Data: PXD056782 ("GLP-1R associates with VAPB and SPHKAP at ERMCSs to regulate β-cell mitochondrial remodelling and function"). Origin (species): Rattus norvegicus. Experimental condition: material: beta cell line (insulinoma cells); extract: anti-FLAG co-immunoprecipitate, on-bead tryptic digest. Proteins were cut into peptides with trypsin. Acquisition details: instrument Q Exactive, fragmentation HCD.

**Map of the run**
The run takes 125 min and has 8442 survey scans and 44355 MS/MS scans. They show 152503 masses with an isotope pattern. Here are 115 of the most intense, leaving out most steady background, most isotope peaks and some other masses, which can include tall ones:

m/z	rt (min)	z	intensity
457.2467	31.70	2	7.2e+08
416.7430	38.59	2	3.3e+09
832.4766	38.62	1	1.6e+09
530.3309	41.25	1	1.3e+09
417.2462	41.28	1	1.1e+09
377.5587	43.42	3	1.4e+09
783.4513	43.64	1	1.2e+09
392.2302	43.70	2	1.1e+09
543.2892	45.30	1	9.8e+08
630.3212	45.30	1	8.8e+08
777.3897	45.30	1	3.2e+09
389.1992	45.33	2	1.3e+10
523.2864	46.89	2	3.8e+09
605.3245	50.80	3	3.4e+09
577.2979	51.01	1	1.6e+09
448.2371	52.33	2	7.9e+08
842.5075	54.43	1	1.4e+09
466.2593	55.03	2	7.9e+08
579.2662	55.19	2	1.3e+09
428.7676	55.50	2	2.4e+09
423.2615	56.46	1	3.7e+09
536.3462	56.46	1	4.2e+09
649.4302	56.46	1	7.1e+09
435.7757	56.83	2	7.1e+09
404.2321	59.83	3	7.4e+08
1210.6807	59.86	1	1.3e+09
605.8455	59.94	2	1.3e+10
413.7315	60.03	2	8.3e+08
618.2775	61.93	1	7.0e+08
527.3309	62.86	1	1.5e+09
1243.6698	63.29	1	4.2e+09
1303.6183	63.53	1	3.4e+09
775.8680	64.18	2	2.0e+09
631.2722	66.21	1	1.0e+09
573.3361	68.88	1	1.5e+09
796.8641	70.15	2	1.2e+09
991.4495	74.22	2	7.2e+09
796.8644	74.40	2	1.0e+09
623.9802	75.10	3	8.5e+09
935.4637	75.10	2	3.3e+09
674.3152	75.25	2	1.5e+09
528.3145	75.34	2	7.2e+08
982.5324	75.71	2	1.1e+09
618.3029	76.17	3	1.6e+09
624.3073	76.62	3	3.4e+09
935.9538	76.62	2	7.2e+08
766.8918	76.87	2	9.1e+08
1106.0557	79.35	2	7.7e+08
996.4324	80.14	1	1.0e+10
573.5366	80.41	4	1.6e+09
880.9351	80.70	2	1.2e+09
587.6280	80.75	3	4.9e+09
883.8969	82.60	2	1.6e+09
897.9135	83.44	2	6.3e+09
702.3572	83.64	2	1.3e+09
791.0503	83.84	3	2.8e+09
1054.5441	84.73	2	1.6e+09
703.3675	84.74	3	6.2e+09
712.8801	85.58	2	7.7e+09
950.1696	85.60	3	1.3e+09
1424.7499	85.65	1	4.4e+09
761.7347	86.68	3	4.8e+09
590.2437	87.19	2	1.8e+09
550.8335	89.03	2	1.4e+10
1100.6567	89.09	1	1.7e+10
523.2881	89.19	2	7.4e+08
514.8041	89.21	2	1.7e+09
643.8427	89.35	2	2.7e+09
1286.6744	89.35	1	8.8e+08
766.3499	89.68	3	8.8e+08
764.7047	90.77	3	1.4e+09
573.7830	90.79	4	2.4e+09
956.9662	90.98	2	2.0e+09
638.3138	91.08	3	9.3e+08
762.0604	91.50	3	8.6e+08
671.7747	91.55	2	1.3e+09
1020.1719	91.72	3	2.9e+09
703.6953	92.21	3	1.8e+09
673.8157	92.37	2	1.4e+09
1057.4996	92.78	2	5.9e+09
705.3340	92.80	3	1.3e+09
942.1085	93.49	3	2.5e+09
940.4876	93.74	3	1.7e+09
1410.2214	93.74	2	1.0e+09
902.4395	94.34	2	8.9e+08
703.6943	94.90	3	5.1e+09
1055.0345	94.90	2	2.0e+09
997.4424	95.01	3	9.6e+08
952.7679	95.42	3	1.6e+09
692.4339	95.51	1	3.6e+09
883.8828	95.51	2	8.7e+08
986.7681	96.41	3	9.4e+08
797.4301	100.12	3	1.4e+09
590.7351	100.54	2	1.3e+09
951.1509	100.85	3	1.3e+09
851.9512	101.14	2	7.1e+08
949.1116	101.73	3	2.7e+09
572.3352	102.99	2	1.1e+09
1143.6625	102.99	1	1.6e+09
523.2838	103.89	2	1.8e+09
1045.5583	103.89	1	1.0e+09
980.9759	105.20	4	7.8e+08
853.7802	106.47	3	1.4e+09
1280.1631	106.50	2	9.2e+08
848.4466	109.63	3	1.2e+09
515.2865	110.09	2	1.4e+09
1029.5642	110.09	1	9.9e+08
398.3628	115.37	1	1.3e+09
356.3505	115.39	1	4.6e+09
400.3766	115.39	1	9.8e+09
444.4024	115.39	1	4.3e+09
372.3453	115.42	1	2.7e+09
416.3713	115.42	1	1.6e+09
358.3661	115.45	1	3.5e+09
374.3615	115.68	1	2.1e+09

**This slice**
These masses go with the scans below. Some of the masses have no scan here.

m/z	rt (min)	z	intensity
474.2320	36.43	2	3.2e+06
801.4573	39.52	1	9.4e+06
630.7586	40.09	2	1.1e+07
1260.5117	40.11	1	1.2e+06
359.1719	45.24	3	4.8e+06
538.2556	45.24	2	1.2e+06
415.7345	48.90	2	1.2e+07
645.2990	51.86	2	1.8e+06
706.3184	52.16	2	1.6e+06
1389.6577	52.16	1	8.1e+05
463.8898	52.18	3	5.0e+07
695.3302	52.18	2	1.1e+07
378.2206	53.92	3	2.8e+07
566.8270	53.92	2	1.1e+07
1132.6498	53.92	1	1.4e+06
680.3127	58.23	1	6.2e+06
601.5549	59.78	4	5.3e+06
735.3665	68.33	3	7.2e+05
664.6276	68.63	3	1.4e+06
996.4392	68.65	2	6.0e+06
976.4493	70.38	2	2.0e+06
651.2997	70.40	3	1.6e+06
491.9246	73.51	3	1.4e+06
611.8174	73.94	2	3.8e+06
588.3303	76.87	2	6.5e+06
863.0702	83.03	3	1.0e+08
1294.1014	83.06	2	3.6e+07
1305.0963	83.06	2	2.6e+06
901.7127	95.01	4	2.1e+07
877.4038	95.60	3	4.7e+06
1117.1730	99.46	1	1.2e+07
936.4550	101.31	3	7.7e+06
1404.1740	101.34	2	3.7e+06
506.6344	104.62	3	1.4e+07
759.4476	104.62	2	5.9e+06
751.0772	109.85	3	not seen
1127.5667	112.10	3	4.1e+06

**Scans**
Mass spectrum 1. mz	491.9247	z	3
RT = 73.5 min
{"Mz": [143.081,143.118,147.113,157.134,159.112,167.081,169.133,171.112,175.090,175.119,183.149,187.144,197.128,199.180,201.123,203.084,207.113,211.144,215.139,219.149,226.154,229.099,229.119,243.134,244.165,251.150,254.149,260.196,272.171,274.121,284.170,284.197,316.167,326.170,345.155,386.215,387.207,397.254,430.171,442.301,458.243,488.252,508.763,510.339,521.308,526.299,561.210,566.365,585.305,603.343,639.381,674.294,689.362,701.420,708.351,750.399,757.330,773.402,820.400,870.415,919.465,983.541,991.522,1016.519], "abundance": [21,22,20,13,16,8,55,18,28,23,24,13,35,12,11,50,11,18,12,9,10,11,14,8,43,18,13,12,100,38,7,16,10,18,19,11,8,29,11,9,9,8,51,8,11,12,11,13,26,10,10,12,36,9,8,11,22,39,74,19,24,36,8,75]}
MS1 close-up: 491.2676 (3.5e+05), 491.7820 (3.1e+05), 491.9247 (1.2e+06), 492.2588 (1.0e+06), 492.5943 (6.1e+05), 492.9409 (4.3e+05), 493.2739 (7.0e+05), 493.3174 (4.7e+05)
Identified fragments:
* 147.113 = y1
* 260.196 = y2
* 397.254 = y3
* 526.299 = y4
* 689.362 = y5
* 820.400 = y6
* 919.465 = y7
* 1016.519 = y8
* 508.763 = y8 2+
* 143.081 = b2
* 274.121 = b3
* 345.155 = b4
* 458.243 = b5
* 316.167 = int MAI
* 387.207 = int AMAI
* 430.171 = int YEH
* 561.210 = int MYEH
* 757.330 = int PVMYEH
Peptide call: AAMAIPVMYEHLK (confidence 0.99)

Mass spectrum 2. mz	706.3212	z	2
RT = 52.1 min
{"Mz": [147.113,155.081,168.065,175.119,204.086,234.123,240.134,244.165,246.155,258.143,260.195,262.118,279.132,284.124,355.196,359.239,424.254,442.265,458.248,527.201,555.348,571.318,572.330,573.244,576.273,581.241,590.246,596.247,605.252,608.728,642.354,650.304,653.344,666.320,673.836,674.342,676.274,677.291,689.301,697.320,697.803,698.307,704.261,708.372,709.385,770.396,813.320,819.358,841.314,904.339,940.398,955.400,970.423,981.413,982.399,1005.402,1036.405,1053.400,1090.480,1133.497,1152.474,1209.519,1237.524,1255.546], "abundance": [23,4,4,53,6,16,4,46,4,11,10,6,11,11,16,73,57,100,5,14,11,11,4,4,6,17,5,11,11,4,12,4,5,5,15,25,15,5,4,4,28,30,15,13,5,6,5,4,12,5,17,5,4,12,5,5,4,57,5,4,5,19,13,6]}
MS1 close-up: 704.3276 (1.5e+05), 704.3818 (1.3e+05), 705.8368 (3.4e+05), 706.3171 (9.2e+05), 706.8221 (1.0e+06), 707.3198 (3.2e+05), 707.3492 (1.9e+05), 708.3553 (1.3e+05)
Identified fragments:
* 175.119 = y1
* 246.155 = y2
* 359.239 = y3
* 571.318 = y5
* 708.372 = y6
* 262.118 = b2
* 704.261 = b5
* 841.314 = b6
* 1053.400 = b8
* 527.201 = b8 2+
* 1237.524 = b10
* 1133.497 = y9-NH3
* 234.123 = a2
* 1209.519 = a10
* 697.320 = parent-H2O 2+
* 697.803 = parent-NH3 2+
* 698.307 = parent-NH3 2+ M+1
Peptide call: NFYQEHPDLAR with a sodium ion in place of a proton (+21.982 Da) (unlocalised) (confidence 0.90)

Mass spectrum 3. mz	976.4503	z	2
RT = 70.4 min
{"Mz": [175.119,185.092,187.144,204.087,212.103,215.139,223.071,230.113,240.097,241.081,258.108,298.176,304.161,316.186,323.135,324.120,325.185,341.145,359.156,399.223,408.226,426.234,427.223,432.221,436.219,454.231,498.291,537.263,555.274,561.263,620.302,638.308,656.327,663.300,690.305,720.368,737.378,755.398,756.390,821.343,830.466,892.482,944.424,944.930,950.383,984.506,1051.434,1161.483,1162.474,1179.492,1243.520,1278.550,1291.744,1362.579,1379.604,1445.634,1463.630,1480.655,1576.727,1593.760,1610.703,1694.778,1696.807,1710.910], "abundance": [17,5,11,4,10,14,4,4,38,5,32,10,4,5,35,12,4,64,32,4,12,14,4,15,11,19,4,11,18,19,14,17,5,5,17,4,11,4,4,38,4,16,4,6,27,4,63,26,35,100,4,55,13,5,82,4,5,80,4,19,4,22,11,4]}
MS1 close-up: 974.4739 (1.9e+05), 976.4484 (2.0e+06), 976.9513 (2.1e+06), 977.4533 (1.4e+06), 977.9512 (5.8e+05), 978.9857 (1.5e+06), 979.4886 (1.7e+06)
Identified fragments:
* 175.119 = y1
* 304.161 = y2
* 432.221 = y3
* 561.263 = y4
* 690.305 = y5
* 821.343 = y6
* 950.383 = y7
* 1051.434 = y8
* 1179.492 = y9
* 1278.550 = y10
* 1379.604 = y11
* 1480.655 = y12
* 1694.778 = y14
* 258.108 = b2
* 359.156 = b3
* 1161.483 = y9-H2O
* 1162.474 = y9-NH3
* 1362.579 = y11-NH3
* 1463.630 = y12-NH3
* 1576.727 = y13-NH3
* 240.097 = b2-H2O
* 241.081 = b2-NH3
* 341.145 = b3-H2O
* 454.231 = b4-H2O
* 555.274 = b5-H2O
* 656.327 = b6-H2O
* 755.398 = b7-H2O
* 984.506 = b9-H2O
* 230.113 = a2
* 187.144 = int TL-CO
* 215.139 = int TL
* 298.176 = int TLT-H2O
* 316.186 = int TLT
Peptide call: EQTLTTVQTEMEEQER (confidence 0.99)

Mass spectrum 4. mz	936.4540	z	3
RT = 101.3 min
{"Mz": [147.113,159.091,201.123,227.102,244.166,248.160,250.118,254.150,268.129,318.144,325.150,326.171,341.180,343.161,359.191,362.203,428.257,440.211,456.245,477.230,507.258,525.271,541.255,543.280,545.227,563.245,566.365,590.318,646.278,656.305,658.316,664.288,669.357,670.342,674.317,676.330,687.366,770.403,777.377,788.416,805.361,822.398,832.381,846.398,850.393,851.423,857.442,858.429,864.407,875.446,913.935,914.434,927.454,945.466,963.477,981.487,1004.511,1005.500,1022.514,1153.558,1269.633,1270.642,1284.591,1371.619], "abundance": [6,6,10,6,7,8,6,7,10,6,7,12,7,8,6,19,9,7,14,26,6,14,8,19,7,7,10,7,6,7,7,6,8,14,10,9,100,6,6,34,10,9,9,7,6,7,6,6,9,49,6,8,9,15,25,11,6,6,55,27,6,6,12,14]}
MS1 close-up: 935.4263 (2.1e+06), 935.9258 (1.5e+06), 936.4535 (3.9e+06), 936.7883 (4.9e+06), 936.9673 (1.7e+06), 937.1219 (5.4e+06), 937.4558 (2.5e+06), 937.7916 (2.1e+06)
Identified fragments:
* 147.113 = y1
* 248.160 = y2
* 362.203 = y3
* 477.230 = y4
* 590.318 = y5
* 687.366 = y6
* 788.416 = y7
* 875.446 = y8
* 1022.514 = y9
* 1153.558 = y10
* 1284.591 = y11
* 1371.619 = y12
* 913.935 = y17 2+
* 963.477 = y18 2+
* 201.123 = b2
* 359.191 = b4
* 981.487 = b10
* 669.357 = y6-H2O
* 670.342 = y6-NH3
* 770.403 = y7-H2O
* 857.442 = y8-H2O
* 1004.511 = y9-H2O
* 254.150 = b3-H2O
* 341.180 = b4-H2O
* 676.330 = b7-H2O
* 777.377 = b8-H2O
* 864.407 = b9-H2O
* 244.166 = a3
* 326.171 = int PID
* 343.161 = int IDN
* 440.211 = int PIDN
* 456.245 = int PSTGL
* 543.280 = int PSTGLS
* 914.434 = y17 2+ M+1
Peptide call: ISASSTFTSVPSTGLSMMFSTPIDNTK (confidence 0.99)

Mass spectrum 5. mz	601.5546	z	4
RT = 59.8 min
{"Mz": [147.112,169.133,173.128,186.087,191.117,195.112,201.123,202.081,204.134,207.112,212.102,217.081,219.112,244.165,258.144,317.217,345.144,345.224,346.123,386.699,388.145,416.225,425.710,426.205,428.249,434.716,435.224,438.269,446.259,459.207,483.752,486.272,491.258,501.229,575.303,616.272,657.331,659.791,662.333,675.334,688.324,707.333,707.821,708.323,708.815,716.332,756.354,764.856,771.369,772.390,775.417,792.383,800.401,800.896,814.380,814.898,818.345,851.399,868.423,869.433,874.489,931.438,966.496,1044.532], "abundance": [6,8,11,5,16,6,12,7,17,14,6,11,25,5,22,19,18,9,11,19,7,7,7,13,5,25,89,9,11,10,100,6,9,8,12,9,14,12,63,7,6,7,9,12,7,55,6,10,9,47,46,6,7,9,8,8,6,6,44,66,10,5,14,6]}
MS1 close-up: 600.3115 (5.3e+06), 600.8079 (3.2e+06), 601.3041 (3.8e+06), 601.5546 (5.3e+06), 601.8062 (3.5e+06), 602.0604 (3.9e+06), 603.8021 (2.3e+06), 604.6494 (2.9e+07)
Identified fragments:
* 147.112 = y1
* 204.134 = y2
* 317.217 = y3
* 446.259 = y4
* 575.303 = y5
* 662.333 = y6
* 775.417 = y7
* 874.489 = y8
* 486.272 = y9 2+
* 201.123 = b2
* 501.229 = b5
* 716.332 = b14 2+
* 764.856 = b15 2+
* 428.249 = y4-H2O
* 707.333 = b14-H2O 2+
* 707.821 = b14-NH3 2+
* 173.128 = a2
* 346.123 = int SEE
* 388.145 = int SNAD
* 459.207 = int LSEE
* 708.323 = b14-NH3 2+ M+1
Peptide call: LSNADIHGVHSENGPVLSEELGK isolated at M+1 (confidence 0.99)

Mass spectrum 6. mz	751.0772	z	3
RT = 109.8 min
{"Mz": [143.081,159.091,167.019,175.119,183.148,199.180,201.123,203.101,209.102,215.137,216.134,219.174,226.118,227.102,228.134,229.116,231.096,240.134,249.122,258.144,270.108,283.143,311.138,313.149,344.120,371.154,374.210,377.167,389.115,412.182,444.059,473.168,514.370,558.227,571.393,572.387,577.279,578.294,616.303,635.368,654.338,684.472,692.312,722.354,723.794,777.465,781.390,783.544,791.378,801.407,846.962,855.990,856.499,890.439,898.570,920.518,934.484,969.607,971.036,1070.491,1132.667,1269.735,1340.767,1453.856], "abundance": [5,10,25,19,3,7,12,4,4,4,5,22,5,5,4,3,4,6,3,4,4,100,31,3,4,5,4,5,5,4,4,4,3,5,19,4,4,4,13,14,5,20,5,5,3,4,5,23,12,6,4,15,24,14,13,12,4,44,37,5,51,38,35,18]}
Identified fragments:
* 175.119 = y1
* 514.370 = y4
* 571.393 = y5
* 684.472 = y6
* 783.544 = y7
* 898.570 = y8
* 969.607 = y9
* 1132.667 = y10
* 1269.735 = y11
* 635.368 = y11 2+
* 1340.767 = y12
* 1453.856 = y13
* 855.990 = y16 2+
* 920.518 = y17 2+
* 971.036 = y18 2+
* 311.138 = b2
* 412.182 = b3
* 283.143 = a2
* 201.123 = int TV
* 203.101 = int TE-CO
* 209.102 = int AH
* 231.096 = int TE
* 240.134 = int GTV-H2O
* 249.122 = int FT
* 258.144 = int GTV
* 856.499 = y16 2+ M+1
Peptide call: YFTEGTVLAHYADVLGLLLR (confidence 0.99)

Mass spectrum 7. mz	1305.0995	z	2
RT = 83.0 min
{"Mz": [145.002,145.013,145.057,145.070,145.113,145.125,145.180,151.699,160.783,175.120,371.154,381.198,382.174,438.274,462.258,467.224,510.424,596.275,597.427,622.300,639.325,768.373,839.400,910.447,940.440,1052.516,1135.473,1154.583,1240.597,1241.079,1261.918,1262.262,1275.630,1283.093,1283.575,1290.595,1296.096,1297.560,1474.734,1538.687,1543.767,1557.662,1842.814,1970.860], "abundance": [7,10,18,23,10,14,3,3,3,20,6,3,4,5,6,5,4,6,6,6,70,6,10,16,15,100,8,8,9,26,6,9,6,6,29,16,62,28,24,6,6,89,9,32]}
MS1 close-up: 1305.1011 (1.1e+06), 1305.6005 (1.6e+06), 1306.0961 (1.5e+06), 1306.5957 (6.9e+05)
Identified fragments:
* 175.120 = y1
* 639.325 = y5
* 768.373 = y6
* 839.400 = y7
* 910.447 = y8
* 1052.516 = y10
* 1474.734 = y14
* 1135.473 = b11
* 1557.662 = b15
* 1970.860 = b20
* 622.300 = y5-NH3
* 1543.767 = y15-H2O
* 1296.096 = parent-H2O 2+
Peptide call: ESTAAYQTSSSPPIDAAAAEPYGFR with a sodium ion in place of a proton (+21.982 Da); the site is not settled (confidence 0.40) / something unlisted (confidence 0.60)

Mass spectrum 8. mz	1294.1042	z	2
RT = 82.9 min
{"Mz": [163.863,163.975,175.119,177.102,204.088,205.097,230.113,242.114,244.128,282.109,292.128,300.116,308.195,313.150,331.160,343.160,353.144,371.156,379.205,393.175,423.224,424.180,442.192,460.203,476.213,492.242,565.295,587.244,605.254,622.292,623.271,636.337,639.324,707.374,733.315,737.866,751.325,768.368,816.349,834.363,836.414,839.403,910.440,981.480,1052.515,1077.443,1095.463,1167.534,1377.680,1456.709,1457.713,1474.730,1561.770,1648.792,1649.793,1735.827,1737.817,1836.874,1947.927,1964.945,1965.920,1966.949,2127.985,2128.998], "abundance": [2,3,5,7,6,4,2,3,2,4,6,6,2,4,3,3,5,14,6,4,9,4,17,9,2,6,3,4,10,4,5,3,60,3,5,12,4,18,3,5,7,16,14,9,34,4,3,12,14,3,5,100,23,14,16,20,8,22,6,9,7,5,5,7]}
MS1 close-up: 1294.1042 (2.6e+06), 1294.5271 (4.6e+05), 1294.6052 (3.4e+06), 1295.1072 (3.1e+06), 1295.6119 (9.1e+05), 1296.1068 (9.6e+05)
Identified fragments:
* 175.119 = y1
* 379.205 = y3
* 639.324 = y5
* 768.368 = y6
* 839.403 = y7
* 910.440 = y8
* 981.480 = y9
* 1052.515 = y10
* 1167.534 = y11
* 1377.680 = y13
* 1474.730 = y14
* 737.866 = y14 2+
* 1561.770 = y15
* 1648.792 = y16
* 1735.827 = y17
* 1836.874 = y18
* 1964.945 = y19
* 2127.985 = y20
* 460.203 = b5
* 623.271 = b6
* 751.325 = b7
* 622.292 = y5-NH3
* 1456.709 = y14-H2O
* 1457.713 = y14-NH3
* 300.116 = b3-H2O
* 371.156 = b4-H2O
* 442.192 = b5-H2O
* 605.254 = b6-H2O
* 733.315 = b7-H2O
* 834.363 = b8-H2O
* 1095.463 = b11-H2O
* 177.102 = int GF-CO
* 205.097 = int GF
* 230.113 = int QT
* 244.128 = int TAA
* 292.128 = int YQ
* 308.195 = int PPI
* 331.160 = int STAA
* 343.160 = int AAAE
* 393.175 = int YQT
* 423.224 = int PPID
* 565.295 = int PPIDAA
* 1649.793 = y16 M+1
* 2128.998 = y20 M+1
Peptide call: ESTAAYQTSSSPPIDAAAAEPYGFR (confidence 0.99)

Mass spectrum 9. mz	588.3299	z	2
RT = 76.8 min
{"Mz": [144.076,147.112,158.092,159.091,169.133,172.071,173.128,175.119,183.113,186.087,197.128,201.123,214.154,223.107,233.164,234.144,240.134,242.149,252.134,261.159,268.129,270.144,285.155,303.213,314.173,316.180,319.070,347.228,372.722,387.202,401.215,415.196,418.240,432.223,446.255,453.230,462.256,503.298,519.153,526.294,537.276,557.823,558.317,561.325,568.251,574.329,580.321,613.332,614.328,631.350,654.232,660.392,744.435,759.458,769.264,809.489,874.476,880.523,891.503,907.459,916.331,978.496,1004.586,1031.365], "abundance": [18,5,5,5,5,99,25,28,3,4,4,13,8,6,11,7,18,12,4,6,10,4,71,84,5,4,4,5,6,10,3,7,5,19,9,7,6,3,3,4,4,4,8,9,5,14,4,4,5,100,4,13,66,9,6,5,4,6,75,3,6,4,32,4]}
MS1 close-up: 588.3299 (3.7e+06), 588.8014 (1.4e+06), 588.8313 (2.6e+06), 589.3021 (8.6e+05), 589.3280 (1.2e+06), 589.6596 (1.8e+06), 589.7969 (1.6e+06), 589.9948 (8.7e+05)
Identified fragments:
* 175.119 = y1
* 303.213 = y2
* 418.240 = y3
* 574.329 = y5
* 631.350 = y6
* 316.180 = y6 2+
* 744.435 = y7
* 372.722 = y7 2+
* 891.503 = y8
* 446.255 = y8 2+
* 1004.586 = y9
* 172.071 = b1
* 285.155 = b2
* 432.223 = b3
* 158.092 = y1-NH3
* 401.215 = y3-NH3
* 614.328 = y6-NH3
* 874.476 = y8-NH3
* 268.129 = b2-NH3
* 415.196 = b3-NH3
* 144.076 = a1
* 233.164 = int IF-CO
* 261.159 = int IF
Peptide call: [Carbamyl]-QIFLGGVDKR (confidence 0.90)

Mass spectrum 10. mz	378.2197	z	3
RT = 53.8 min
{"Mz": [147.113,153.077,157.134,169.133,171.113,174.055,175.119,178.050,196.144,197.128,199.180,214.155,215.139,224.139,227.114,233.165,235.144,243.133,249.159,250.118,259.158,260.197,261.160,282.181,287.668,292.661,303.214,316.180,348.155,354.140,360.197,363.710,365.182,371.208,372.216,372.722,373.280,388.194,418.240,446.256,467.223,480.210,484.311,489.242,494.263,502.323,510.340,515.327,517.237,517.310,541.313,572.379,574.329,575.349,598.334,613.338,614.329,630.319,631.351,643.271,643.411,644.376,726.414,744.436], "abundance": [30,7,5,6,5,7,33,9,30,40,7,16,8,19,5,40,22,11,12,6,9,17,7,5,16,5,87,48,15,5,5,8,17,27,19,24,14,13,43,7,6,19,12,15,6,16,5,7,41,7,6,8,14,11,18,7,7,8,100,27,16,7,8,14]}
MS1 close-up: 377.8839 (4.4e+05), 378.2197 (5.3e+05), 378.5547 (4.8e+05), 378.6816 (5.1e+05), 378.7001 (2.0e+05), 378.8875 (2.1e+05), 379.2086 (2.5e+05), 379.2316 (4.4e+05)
Compared with scan 9, this peptide measures about 43.01 Da lighter. Recurring here: that scan's y2, y3, y5, y6, y6 2+, y7, y7 2+ and y8 2+.
Identified fragments:
* 175.119 = y1
* 303.214 = y2
* 418.240 = y3
* 517.310 = y4
* 259.158 = y4 2+
* 574.329 = y5
* 287.668 = y5 2+
* 631.351 = y6
* 316.180 = y6 2+
* 744.436 = y7
* 372.722 = y7 2+
* 446.256 = y8 2+
* 613.338 = y6-H2O
* 614.329 = y6-NH3
* 224.139 = b2-H2O
* 371.208 = b3-H2O
* 541.313 = b5-H2O
* 598.334 = b6-H2O
* 214.155 = a2
* 372.216 = parent-H2O 3+
* 171.113 = int LG
* 233.165 = int IF-CO
* 261.160 = int IF
Peptide call: QIFLGGVDKR (confidence 0.99)

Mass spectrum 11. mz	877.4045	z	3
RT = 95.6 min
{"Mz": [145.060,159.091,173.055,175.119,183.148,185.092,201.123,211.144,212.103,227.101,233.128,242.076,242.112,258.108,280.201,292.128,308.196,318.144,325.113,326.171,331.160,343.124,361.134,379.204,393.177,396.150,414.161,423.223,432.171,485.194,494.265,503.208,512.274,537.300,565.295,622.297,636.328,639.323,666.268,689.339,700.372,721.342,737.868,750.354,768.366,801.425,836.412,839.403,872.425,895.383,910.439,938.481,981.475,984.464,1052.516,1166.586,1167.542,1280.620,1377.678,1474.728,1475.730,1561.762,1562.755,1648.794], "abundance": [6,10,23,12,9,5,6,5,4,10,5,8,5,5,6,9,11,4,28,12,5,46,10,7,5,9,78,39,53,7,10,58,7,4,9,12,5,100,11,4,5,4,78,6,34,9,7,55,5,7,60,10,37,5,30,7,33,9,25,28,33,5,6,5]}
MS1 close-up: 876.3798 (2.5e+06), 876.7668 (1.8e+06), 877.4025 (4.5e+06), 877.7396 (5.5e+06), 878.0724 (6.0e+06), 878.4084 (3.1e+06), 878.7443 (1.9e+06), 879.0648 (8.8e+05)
Against scan 8, the neutral mass is about 43.00 Da heavier. Recurring here: that scan's y9, y10, y11, y13, y14, y14 2+, y15 and y16. Moved by the same mass: scan 8's b5 to 503.208, b6 to 666.268.
Identified fragments:
* 175.119 = y1
* 379.204 = y3
* 639.323 = y5
* 768.366 = y6
* 839.403 = y7
* 910.439 = y8
* 981.475 = y9
* 1052.516 = y10
* 1167.542 = y11
* 1280.620 = y12
* 1377.678 = y13
* 689.339 = y13 2+
* 1474.728 = y14
* 737.868 = y14 2+
* 1561.762 = y15
* 1648.794 = y16
* 173.055 = b1
* 361.134 = b3
* 432.171 = b4
* 503.208 = b5
* 666.268 = b6
* 895.383 = b8
* 622.297 = y5-NH3
* 750.354 = y6-H2O
* 242.076 = b2-H2O
* 343.124 = b3-H2O
* 414.161 = b4-H2O
* 485.194 = b5-H2O
* 145.060 = a1
* 183.148 = int PI-CO
* 185.092 = int SP
* 211.144 = int PI
* 227.101 = int EP
* 258.108 = int DAA
* 292.128 = int YQ
* 308.196 = int PPI
* 318.144 = int PYG
* 326.171 = int PID
* 331.160 = int STAA
* 393.177 = int YQT
* 423.223 = int PPID
* 565.295 = int PPIDAA
* 1475.730 = y14 M+1
* 1562.755 = y15 M+1
Peptide call: [Carbamyl]-ESTAAYQTSSSPPIDAAAAEPYGFR (confidence 0.90)

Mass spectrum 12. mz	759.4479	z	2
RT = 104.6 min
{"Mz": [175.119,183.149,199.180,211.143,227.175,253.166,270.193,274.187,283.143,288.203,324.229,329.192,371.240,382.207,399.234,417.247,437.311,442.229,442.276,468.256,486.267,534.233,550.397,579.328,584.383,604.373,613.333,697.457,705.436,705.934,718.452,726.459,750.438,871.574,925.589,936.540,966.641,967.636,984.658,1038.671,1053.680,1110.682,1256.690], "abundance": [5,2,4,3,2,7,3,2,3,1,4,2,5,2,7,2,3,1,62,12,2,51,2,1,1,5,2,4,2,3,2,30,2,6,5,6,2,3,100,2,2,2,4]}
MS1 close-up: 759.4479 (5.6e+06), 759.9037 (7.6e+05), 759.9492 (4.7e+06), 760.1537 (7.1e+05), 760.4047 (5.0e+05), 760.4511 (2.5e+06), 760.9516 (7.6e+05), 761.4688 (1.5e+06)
Identified fragments:
* 175.119 = y1
* 288.203 = y2
* 871.574 = y7
* 984.658 = y8
* 270.193 = b2
* 399.234 = b3
* 534.233 = b4
* 967.636 = y8-NH3
* 253.166 = b2-NH3
* 382.207 = b3-NH3
* 371.240 = a3
* 750.438 = parent-H2O 2+
* 183.149 = int LP-CO
* 199.180 = int LI-CO
* 211.143 = int LP
* 227.175 = int LI
* 324.229 = int LPL
* 437.311 = int LPLI
* 584.383 = int PLIIF
Peptide call: LREC[Dioxidation]LPLIIFLR (confidence 0.90)

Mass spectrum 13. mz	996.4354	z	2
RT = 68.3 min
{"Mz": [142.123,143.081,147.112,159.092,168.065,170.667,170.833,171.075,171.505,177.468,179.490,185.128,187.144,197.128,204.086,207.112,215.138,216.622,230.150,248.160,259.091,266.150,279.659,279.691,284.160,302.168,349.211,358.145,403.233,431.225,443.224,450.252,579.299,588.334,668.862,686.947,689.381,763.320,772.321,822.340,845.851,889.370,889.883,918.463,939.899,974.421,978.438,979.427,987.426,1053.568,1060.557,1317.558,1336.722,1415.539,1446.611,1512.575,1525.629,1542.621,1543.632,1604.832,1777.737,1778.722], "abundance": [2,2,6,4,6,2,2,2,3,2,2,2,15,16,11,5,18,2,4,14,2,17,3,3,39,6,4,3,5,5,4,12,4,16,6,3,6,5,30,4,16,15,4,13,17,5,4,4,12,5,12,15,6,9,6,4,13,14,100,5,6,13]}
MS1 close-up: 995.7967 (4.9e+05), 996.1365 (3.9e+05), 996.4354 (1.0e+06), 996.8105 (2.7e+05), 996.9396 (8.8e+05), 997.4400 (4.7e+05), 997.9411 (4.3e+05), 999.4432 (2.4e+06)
Identified fragments:
* 147.112 = y1
* 248.160 = y2
* 349.211 = y3
* 450.252 = y4
* 579.299 = y5
* 1317.558 = y11
* 1446.611 = y12
* 1543.632 = y13
* 772.321 = y13 2+
* 845.851 = y14 2+
* 1777.737 = y15
* 889.370 = y15 2+
* 939.899 = y16 2+
* 215.138 = b2
* 302.168 = b3
* 1542.621 = b13
* 230.150 = y2-H2O
* 1525.629 = y13-H2O
* 763.320 = y13-H2O 2+
* 197.128 = b2-H2O
* 284.160 = b3-H2O
* 431.225 = b4-H2O
* 187.144 = a2
* 987.426 = parent-H2O 2+
Peptide call: ITSFPESESYSYETTTK + a sodium ion in place of a proton (+21.982 Da) (site open) (confidence 0.90)

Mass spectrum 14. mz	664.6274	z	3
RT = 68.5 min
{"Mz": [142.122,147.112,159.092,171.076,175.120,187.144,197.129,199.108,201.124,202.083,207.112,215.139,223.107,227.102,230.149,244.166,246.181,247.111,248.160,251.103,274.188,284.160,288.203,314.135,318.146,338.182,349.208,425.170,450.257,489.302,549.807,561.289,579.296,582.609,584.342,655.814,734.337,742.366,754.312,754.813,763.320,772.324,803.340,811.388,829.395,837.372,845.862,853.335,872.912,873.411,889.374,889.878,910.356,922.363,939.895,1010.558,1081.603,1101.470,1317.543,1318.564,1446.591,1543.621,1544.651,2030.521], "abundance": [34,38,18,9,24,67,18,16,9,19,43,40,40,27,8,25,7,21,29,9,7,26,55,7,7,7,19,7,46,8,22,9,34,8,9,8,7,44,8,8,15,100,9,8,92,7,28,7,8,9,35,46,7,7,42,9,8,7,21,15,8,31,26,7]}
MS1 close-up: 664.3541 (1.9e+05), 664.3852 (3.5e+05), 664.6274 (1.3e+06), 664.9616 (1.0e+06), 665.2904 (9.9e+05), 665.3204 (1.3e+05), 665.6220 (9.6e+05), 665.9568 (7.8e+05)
Same neutral mass as scan 13, in a different charge state and at about the same time. Recurring here: scan 13's y4, y5, y11, y12, y13 2+, y14 2+, y15 2+ and y16 2+.
Identified fragments:
* 147.112 = y1
* 248.160 = y2
* 349.208 = y3
* 450.257 = y4
* 579.296 = y5
* 742.366 = y6
* 829.395 = y7
* 1317.543 = y11
* 1446.591 = y12
* 772.324 = y13 2+
* 845.862 = y14 2+
* 889.374 = y15 2+
* 939.895 = y16 2+
* 215.139 = b2
* 230.149 = y2-H2O
* 561.289 = y5-H2O
* 811.388 = y7-H2O
* 763.320 = y13-H2O 2+
* 197.129 = b2-H2O
* 284.160 = b3-H2O
* 187.144 = a2
* 199.108 = int PE-CO
* 223.107 = int SY-CO
* 227.102 = int PE
* 251.103 = int SY
* 314.135 = int PES
* 889.878 = y15 2+ M+1
Peptide call: ITSFPESESYSYETTTK with a sodium ion in place of a proton (+21.982 Da); the site is not settled (confidence 0.90)

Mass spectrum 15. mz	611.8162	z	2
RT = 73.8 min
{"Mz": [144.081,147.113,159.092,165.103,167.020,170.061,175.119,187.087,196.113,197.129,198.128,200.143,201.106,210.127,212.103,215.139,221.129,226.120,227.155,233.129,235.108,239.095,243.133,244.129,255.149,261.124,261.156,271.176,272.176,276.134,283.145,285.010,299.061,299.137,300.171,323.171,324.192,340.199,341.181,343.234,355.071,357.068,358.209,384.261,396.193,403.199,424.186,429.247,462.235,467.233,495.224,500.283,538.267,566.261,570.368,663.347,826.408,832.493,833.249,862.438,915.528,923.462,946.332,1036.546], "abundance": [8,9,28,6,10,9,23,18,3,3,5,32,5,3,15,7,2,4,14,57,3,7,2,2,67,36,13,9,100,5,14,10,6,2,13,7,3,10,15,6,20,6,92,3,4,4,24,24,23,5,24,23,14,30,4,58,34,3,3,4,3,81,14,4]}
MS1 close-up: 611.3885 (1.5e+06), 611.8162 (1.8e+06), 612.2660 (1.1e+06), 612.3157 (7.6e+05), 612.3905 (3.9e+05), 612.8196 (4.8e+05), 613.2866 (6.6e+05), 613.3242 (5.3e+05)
Identified fragments:
* 147.113 = y1
* 261.156 = y2
* 358.209 = y3
* 429.247 = y4
* 500.283 = y5
* 663.347 = y6
* 826.408 = y7
* 923.462 = y8
* 462.235 = y8 2+
* 1036.546 = y9
* 300.171 = b2
* 244.129 = y2-NH3
* 340.199 = y3-H2O
* 341.181 = y3-NH3
* 272.176 = a2
* 212.103 = int PN
* 233.129 = int PY-CO
* 235.108 = int YA
* 261.124 = int PY
* 403.199 = int YAAP
* 424.186 = int PYY
* 495.224 = int PYYA
* 566.261 = int PYYAA
* 159.092 = imm. W
Peptide call: WLPYYAAPNK (confidence 0.99)

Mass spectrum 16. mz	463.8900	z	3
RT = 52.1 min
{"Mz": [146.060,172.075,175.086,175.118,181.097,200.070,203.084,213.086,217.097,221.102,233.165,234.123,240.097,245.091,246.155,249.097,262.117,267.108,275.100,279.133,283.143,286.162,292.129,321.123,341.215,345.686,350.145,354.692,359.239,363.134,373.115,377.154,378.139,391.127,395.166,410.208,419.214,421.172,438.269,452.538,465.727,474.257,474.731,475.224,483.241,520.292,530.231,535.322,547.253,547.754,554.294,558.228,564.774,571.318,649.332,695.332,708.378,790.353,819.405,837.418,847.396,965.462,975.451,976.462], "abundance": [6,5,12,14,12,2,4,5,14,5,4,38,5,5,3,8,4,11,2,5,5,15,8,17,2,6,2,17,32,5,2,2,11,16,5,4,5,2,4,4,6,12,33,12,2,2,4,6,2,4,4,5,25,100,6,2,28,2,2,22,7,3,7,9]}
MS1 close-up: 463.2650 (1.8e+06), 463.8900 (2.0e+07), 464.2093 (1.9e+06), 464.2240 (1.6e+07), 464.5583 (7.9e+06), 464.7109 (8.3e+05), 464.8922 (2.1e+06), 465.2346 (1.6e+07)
Compared with scan 2, the neutral mass is about 21.98 Da lighter. Shared peaks include scan 2's b2, y1, y2, y3, y5 and y6.
Identified fragments:
* 175.118 = y1
* 246.155 = y2
* 359.239 = y3
* 571.318 = y5
* 286.162 = y5 2+
* 708.378 = y6
* 354.692 = y6 2+
* 837.418 = y7
* 419.214 = y7 2+
* 483.241 = y8 2+
* 564.774 = y9 2+
* 262.117 = b2
* 554.294 = y5-NH3
* 345.686 = y6-H2O 2+
* 819.405 = y7-H2O
* 410.208 = y7-H2O 2+
* 474.731 = y8-NH3 2+
* 245.091 = b2-NH3
* 234.123 = a2
* 695.332 = parent 2+
* 213.086 = int PD
* 249.097 = int EH-H2O
* 267.108 = int EH
* 292.129 = int YQ
* 350.145 = int HPD
* 377.154 = int QEH-H2O
* 395.166 = int QEH
* 421.172 = int YQE
* 558.228 = int YQEH
Peptide call: NFYQEHPDLAR (confidence 0.99)

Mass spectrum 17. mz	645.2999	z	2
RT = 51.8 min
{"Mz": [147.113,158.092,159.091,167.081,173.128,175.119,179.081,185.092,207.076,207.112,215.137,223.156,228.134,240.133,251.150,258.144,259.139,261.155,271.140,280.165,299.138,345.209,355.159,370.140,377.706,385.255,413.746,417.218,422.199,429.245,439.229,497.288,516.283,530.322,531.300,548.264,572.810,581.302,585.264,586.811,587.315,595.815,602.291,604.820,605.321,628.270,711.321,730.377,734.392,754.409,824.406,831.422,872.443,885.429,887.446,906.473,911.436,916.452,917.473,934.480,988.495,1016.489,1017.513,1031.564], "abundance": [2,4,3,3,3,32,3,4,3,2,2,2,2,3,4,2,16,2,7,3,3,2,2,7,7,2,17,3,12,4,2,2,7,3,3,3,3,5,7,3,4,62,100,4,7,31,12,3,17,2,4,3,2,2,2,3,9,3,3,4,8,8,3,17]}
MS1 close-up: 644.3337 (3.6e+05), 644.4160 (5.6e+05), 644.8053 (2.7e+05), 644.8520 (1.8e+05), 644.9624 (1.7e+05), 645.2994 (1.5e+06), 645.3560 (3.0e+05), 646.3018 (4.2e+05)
Identified fragments:
* 175.119 = y1
* 417.218 = y3
* 548.264 = y4
* 711.321 = y5
* 824.406 = y6
* 911.436 = y7
* 158.092 = y1-NH3
Peptide call: YSQSIYMQNR (confidence 0.85) / something unlisted (confidence 0.15)

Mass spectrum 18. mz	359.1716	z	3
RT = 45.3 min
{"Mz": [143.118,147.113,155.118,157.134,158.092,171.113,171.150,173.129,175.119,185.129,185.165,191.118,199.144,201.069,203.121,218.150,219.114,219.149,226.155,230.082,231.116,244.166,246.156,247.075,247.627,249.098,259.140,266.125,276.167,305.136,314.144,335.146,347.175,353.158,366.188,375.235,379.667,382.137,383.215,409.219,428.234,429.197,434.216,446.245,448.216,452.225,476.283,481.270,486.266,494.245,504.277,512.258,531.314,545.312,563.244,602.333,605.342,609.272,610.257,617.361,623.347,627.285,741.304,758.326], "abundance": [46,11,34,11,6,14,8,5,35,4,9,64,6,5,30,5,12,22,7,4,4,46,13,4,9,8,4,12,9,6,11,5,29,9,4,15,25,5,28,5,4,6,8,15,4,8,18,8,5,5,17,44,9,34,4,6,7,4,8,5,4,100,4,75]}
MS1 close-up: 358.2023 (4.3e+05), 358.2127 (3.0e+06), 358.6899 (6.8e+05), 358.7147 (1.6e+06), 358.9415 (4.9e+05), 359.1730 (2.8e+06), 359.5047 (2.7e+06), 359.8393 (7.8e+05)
Identified fragments:
* 175.119 = y1
* 246.156 = y2
* 383.215 = y3
* 512.258 = y4
* 627.285 = y5
* 314.144 = y5 2+
* 758.326 = y6
* 379.667 = y6 2+
* 429.197 = y7 2+
* 219.114 = b2
* 158.092 = y1-NH3
* 366.188 = y3-NH3
* 494.245 = y4-H2O
* 247.627 = y4-H2O 2+
* 609.272 = y5-H2O
* 610.257 = y5-NH3
* 741.304 = y6-NH3
* 191.118 = a2
* 203.121 = int VM-CO
* 231.116 = int VM
* 247.075 = int MD
* 382.137 = int DEH
Peptide call: AFVMDEHAR (confidence 0.99)

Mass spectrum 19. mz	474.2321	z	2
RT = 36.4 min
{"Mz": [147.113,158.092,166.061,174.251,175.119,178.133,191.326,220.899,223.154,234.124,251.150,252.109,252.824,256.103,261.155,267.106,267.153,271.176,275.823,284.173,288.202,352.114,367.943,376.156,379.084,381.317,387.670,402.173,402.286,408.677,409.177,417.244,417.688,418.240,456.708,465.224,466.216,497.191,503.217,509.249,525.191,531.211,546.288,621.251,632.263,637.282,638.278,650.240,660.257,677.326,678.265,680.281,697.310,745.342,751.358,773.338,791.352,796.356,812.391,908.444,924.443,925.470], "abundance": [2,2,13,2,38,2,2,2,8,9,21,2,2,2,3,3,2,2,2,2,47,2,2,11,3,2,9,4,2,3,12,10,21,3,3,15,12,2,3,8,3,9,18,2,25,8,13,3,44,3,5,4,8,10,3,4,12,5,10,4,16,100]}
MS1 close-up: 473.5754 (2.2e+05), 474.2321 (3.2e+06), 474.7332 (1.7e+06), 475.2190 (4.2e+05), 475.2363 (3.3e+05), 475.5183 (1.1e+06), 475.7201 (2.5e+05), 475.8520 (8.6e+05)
Identified fragments:
* 175.119 = y1
* 288.202 = y2
* 417.244 = y3
* 546.288 = y4
* 697.310 = y5
* 417.688 = y6 2+
* 251.150 = b2
* 402.173 = b3
* 531.211 = b4
* 660.257 = b5
* 773.338 = b6
* 158.092 = y1-NH3
* 271.176 = y2-NH3
* 680.281 = y5-NH3
* 409.177 = y6-NH3 2+
* 223.154 = a2
* 503.217 = a4
* 632.263 = a5
* 745.342 = a6
* 465.224 = parent-H2O 2+
Peptide call: LHEEELR with a sodium ion in place of a proton (+21.982 Da) (unlocalised) (confidence 0.70) / IHEEEIR with a sodium ion in place of a proton (+21.982 Da); the site is not settled (confidence 0.20)
Mass alone cannot separate the I and L versions.

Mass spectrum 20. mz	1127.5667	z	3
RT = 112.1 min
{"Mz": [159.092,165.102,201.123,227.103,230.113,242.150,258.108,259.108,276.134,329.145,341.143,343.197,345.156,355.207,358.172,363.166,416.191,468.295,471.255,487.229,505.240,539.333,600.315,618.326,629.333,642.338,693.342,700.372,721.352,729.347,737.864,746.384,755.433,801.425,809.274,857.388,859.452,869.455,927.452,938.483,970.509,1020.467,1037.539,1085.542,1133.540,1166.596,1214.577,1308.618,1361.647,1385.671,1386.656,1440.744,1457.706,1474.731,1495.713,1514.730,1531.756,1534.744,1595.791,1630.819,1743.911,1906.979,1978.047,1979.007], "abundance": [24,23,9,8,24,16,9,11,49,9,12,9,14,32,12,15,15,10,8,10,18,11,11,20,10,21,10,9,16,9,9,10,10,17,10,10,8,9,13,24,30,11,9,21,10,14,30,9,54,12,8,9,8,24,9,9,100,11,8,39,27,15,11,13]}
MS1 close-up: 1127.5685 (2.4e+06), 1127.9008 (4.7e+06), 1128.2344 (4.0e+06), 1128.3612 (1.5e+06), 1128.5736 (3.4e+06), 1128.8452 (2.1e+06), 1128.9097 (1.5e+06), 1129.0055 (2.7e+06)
Identified fragments:
* 355.207 = y3
* 468.295 = y4
* 539.333 = y5
* 642.338 = y6
* 755.433 = y7
* 869.455 = y8
* 970.509 = y9
* 1085.542 = y10
* 1214.577 = y11
* 1361.647 = y12
* 737.864 = y13 2+
* 1531.756 = y14
* 1630.819 = y15
* 1743.911 = y16
* 1978.047 = y18
* 276.134 = b2
* 363.166 = b3
* 505.240 = b5
* 618.326 = b6
* 746.384 = b8
* 859.452 = b9
* 1474.731 = b15
* 1906.979 = b19
* 201.123 = y2-NH3
* 1514.730 = y14-NH3
* 259.108 = b2-NH3
* 345.156 = b3-H2O
* 416.191 = b4-H2O
* 487.229 = b5-H2O
* 600.315 = b6-H2O
* 729.347 = b8-NH3
* 1385.671 = b14-H2O
* 1386.656 = b14-NH3
* 1457.706 = b15-NH3
* 230.113 = int SAA
* 242.150 = int LQ
* 258.108 = int QE
* 329.145 = int QEA
* 343.197 = int SAAI
* 358.172 = int QSAA
Peptide call: FQSAAIGALQEASEAYLVGLFEDTNLCAIHAK (confidence 0.99)

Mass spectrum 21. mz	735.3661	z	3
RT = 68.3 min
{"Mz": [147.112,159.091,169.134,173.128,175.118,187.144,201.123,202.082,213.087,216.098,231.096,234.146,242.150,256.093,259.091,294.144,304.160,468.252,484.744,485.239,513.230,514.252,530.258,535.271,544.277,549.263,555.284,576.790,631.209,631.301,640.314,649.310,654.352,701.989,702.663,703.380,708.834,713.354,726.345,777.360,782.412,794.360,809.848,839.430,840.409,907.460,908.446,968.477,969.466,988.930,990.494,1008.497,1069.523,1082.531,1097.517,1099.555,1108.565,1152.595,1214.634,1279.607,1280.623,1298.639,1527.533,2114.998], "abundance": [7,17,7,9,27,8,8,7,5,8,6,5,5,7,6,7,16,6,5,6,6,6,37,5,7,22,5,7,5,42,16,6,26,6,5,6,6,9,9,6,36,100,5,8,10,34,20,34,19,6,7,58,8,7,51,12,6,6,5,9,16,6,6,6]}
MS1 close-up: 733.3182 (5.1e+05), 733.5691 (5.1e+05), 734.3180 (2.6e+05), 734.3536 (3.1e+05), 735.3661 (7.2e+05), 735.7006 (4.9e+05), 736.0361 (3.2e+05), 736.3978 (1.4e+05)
Identified fragments:
* 175.118 = y1
* 304.160 = y2
* 530.258 = y4
* 631.301 = y5
* 794.360 = y6
* 907.460 = y7
* 1008.497 = y8
* 468.252 = b4
* 555.284 = b5
* 654.352 = b6
* 782.412 = b7
* 839.430 = b8
* 968.477 = b9
* 484.744 = b9 2+
* 1097.517 = b10
* 549.263 = b10 2+
* 649.310 = b12 2+
* 513.230 = y4-NH3
* 990.494 = y8-H2O
* 1279.607 = b12-H2O
* 1280.623 = b12-NH3
* 640.314 = b12-H2O 2+
* 1069.523 = a10
* 173.128 = int VT-CO
* 201.123 = int VT
* 213.087 = int PD
* 231.096 = int EE-CO
* 259.091 = int EE
Peptide call: RPDVSVQGEEVTLYTPEER (confidence 0.99)

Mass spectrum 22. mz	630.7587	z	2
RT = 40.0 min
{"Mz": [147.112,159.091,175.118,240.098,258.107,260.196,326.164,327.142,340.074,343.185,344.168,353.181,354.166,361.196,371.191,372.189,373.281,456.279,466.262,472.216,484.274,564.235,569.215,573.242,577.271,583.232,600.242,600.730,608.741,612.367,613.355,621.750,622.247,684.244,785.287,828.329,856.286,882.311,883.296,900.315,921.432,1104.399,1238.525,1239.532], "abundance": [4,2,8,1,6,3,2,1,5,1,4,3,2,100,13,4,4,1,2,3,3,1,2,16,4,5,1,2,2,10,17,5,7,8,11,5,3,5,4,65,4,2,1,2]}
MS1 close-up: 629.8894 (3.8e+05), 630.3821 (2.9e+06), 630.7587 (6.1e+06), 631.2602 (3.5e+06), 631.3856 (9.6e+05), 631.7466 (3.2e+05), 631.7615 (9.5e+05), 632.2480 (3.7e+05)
Identified fragments:
* 175.118 = y1
* 361.196 = y2
* 577.271 = y4
* 921.432 = y7
* 340.074 = b3
* 569.215 = b5
* 684.244 = b6
* 785.287 = b7
* 900.315 = b8
* 343.185 = y2-H2O
* 344.168 = y2-NH3
* 882.311 = b8-H2O
* 883.296 = b8-NH3
* 621.750 = parent-H2O 2+
* 622.247 = parent-NH3 2+
* 159.091 = imm. W
Peptide call: DSDKTDTDWR and a sodium ion in place of a proton (+21.982 Da), position not fixed by the fragments (confidence 0.90)

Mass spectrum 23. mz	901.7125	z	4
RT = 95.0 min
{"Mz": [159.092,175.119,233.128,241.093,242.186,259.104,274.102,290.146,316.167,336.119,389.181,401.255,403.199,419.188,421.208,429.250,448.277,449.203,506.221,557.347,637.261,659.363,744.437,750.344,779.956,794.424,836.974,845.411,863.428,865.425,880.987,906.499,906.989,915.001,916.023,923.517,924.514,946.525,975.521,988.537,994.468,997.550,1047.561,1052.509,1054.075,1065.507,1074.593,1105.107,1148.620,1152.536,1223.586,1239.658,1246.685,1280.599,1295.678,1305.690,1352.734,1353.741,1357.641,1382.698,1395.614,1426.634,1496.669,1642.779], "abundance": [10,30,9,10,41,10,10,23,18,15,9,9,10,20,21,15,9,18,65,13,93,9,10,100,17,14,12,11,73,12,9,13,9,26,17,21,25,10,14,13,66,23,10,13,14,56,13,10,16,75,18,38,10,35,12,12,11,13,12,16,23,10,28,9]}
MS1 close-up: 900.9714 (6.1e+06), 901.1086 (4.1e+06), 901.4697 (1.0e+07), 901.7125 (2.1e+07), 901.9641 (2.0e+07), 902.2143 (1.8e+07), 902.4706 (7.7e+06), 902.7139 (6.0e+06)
Identified fragments:
* 175.119 = y1
* 290.146 = y2
* 419.188 = y3
* 506.221 = y4
* 637.261 = y5
* 750.344 = y6
* 863.428 = y7
* 994.468 = y8
* 1065.507 = y9
* 1152.536 = y10
* 1223.586 = y11
* 1280.599 = y12
* 1395.614 = y13
* 1496.669 = y14
* 242.186 = b2
* 557.347 = b5
* 744.437 = b14 2+
* 779.956 = b15 2+
* 836.974 = b16 2+
* 1054.075 = b20 2+
* 845.411 = y7-H2O
* 915.001 = b18-H2O 2+
* 988.537 = b19-H2O 2+
* 274.102 = int TDG
* 316.167 = int PAF
* 403.199 = int SAML
* 421.208 = int YGTV
* 429.250 = int PAFI
Peptide call: LKPAFIKPYGTVTAANSSFLTDGASAMLIMSEDR isolated at M+1 (confidence 0.90)

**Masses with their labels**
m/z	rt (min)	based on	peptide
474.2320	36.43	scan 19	LHEEELR with a sodium ion in place of a proton (+21.982 Da); the site is not settled (I or L uncertain)
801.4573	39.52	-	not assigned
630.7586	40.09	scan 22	DSDKTDTDWR with a sodium ion in place of a proton (+21.982 Da) (unlocalised)
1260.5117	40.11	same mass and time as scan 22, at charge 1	DSDKTDTDWR plus a sodium ion in place of a proton (+21.982 Da), site not determined
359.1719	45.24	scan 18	AFVMDEHAR
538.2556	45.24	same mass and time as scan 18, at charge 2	AFVMDEHAR
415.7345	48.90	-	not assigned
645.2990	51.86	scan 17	YSQSIYMQNR
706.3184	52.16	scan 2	NFYQEHPDLAR and a sodium ion in place of a proton (+21.982 Da), position not fixed by the fragments
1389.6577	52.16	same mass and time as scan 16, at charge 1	NFYQEHPDLAR
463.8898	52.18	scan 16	NFYQEHPDLAR
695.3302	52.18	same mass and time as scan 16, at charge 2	NFYQEHPDLAR
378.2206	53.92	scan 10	QIFLGGVDKR
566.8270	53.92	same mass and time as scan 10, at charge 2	QIFLGGVDKR
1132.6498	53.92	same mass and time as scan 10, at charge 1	QIFLGGVDKR
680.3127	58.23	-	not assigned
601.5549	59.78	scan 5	LSNADIHGVHSENGPVLSEELGK isolated at M+1
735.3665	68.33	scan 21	RPDVSVQGEEVTLYTPEER
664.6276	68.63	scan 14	ITSFPESESYSYETTTK with a sodium ion in place of a proton (+21.982 Da) (unlocalised)
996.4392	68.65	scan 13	ITSFPESESYSYETTTK plus a sodium ion in place of a proton (+21.982 Da), site not determined
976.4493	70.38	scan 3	EQTLTTVQTEMEEQER
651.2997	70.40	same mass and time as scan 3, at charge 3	EQTLTTVQTEMEEQER
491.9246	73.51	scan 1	AAMAIPVMYEHLK
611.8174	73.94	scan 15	WLPYYAAPNK
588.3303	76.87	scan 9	[Carbamyl]-QIFLGGVDKR
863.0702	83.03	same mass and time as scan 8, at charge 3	ESTAAYQTSSSPPIDAAAAEPYGFR
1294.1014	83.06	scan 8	ESTAAYQTSSSPPIDAAAAEPYGFR
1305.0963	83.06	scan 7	ESTAAYQTSSSPPIDAAAAEPYGFR with a sodium ion in place of a proton (+21.982 Da); the site is not settled (only a guess)
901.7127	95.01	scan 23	LKPAFIKPYGTVTAANSSFLTDGASAMLIMSEDR isolated at M+1
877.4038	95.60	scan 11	[Carbamyl]-ESTAAYQTSSSPPIDAAAAEPYGFR
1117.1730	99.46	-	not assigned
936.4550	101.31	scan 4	ISASSTFTSVPSTGLSMMFSTPIDNTK
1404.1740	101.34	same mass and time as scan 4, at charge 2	ISASSTFTSVPSTGLSMMFSTPIDNTK
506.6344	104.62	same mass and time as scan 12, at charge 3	LREC[Dioxidation]LPLIIFLR
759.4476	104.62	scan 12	LREC[Dioxidation]LPLIIFLR
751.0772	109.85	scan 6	YFTEGTVLAHYADVLGLLLR
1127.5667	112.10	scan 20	FQSAAIGALQEASEAYLVGLFEDTNLCAIHAK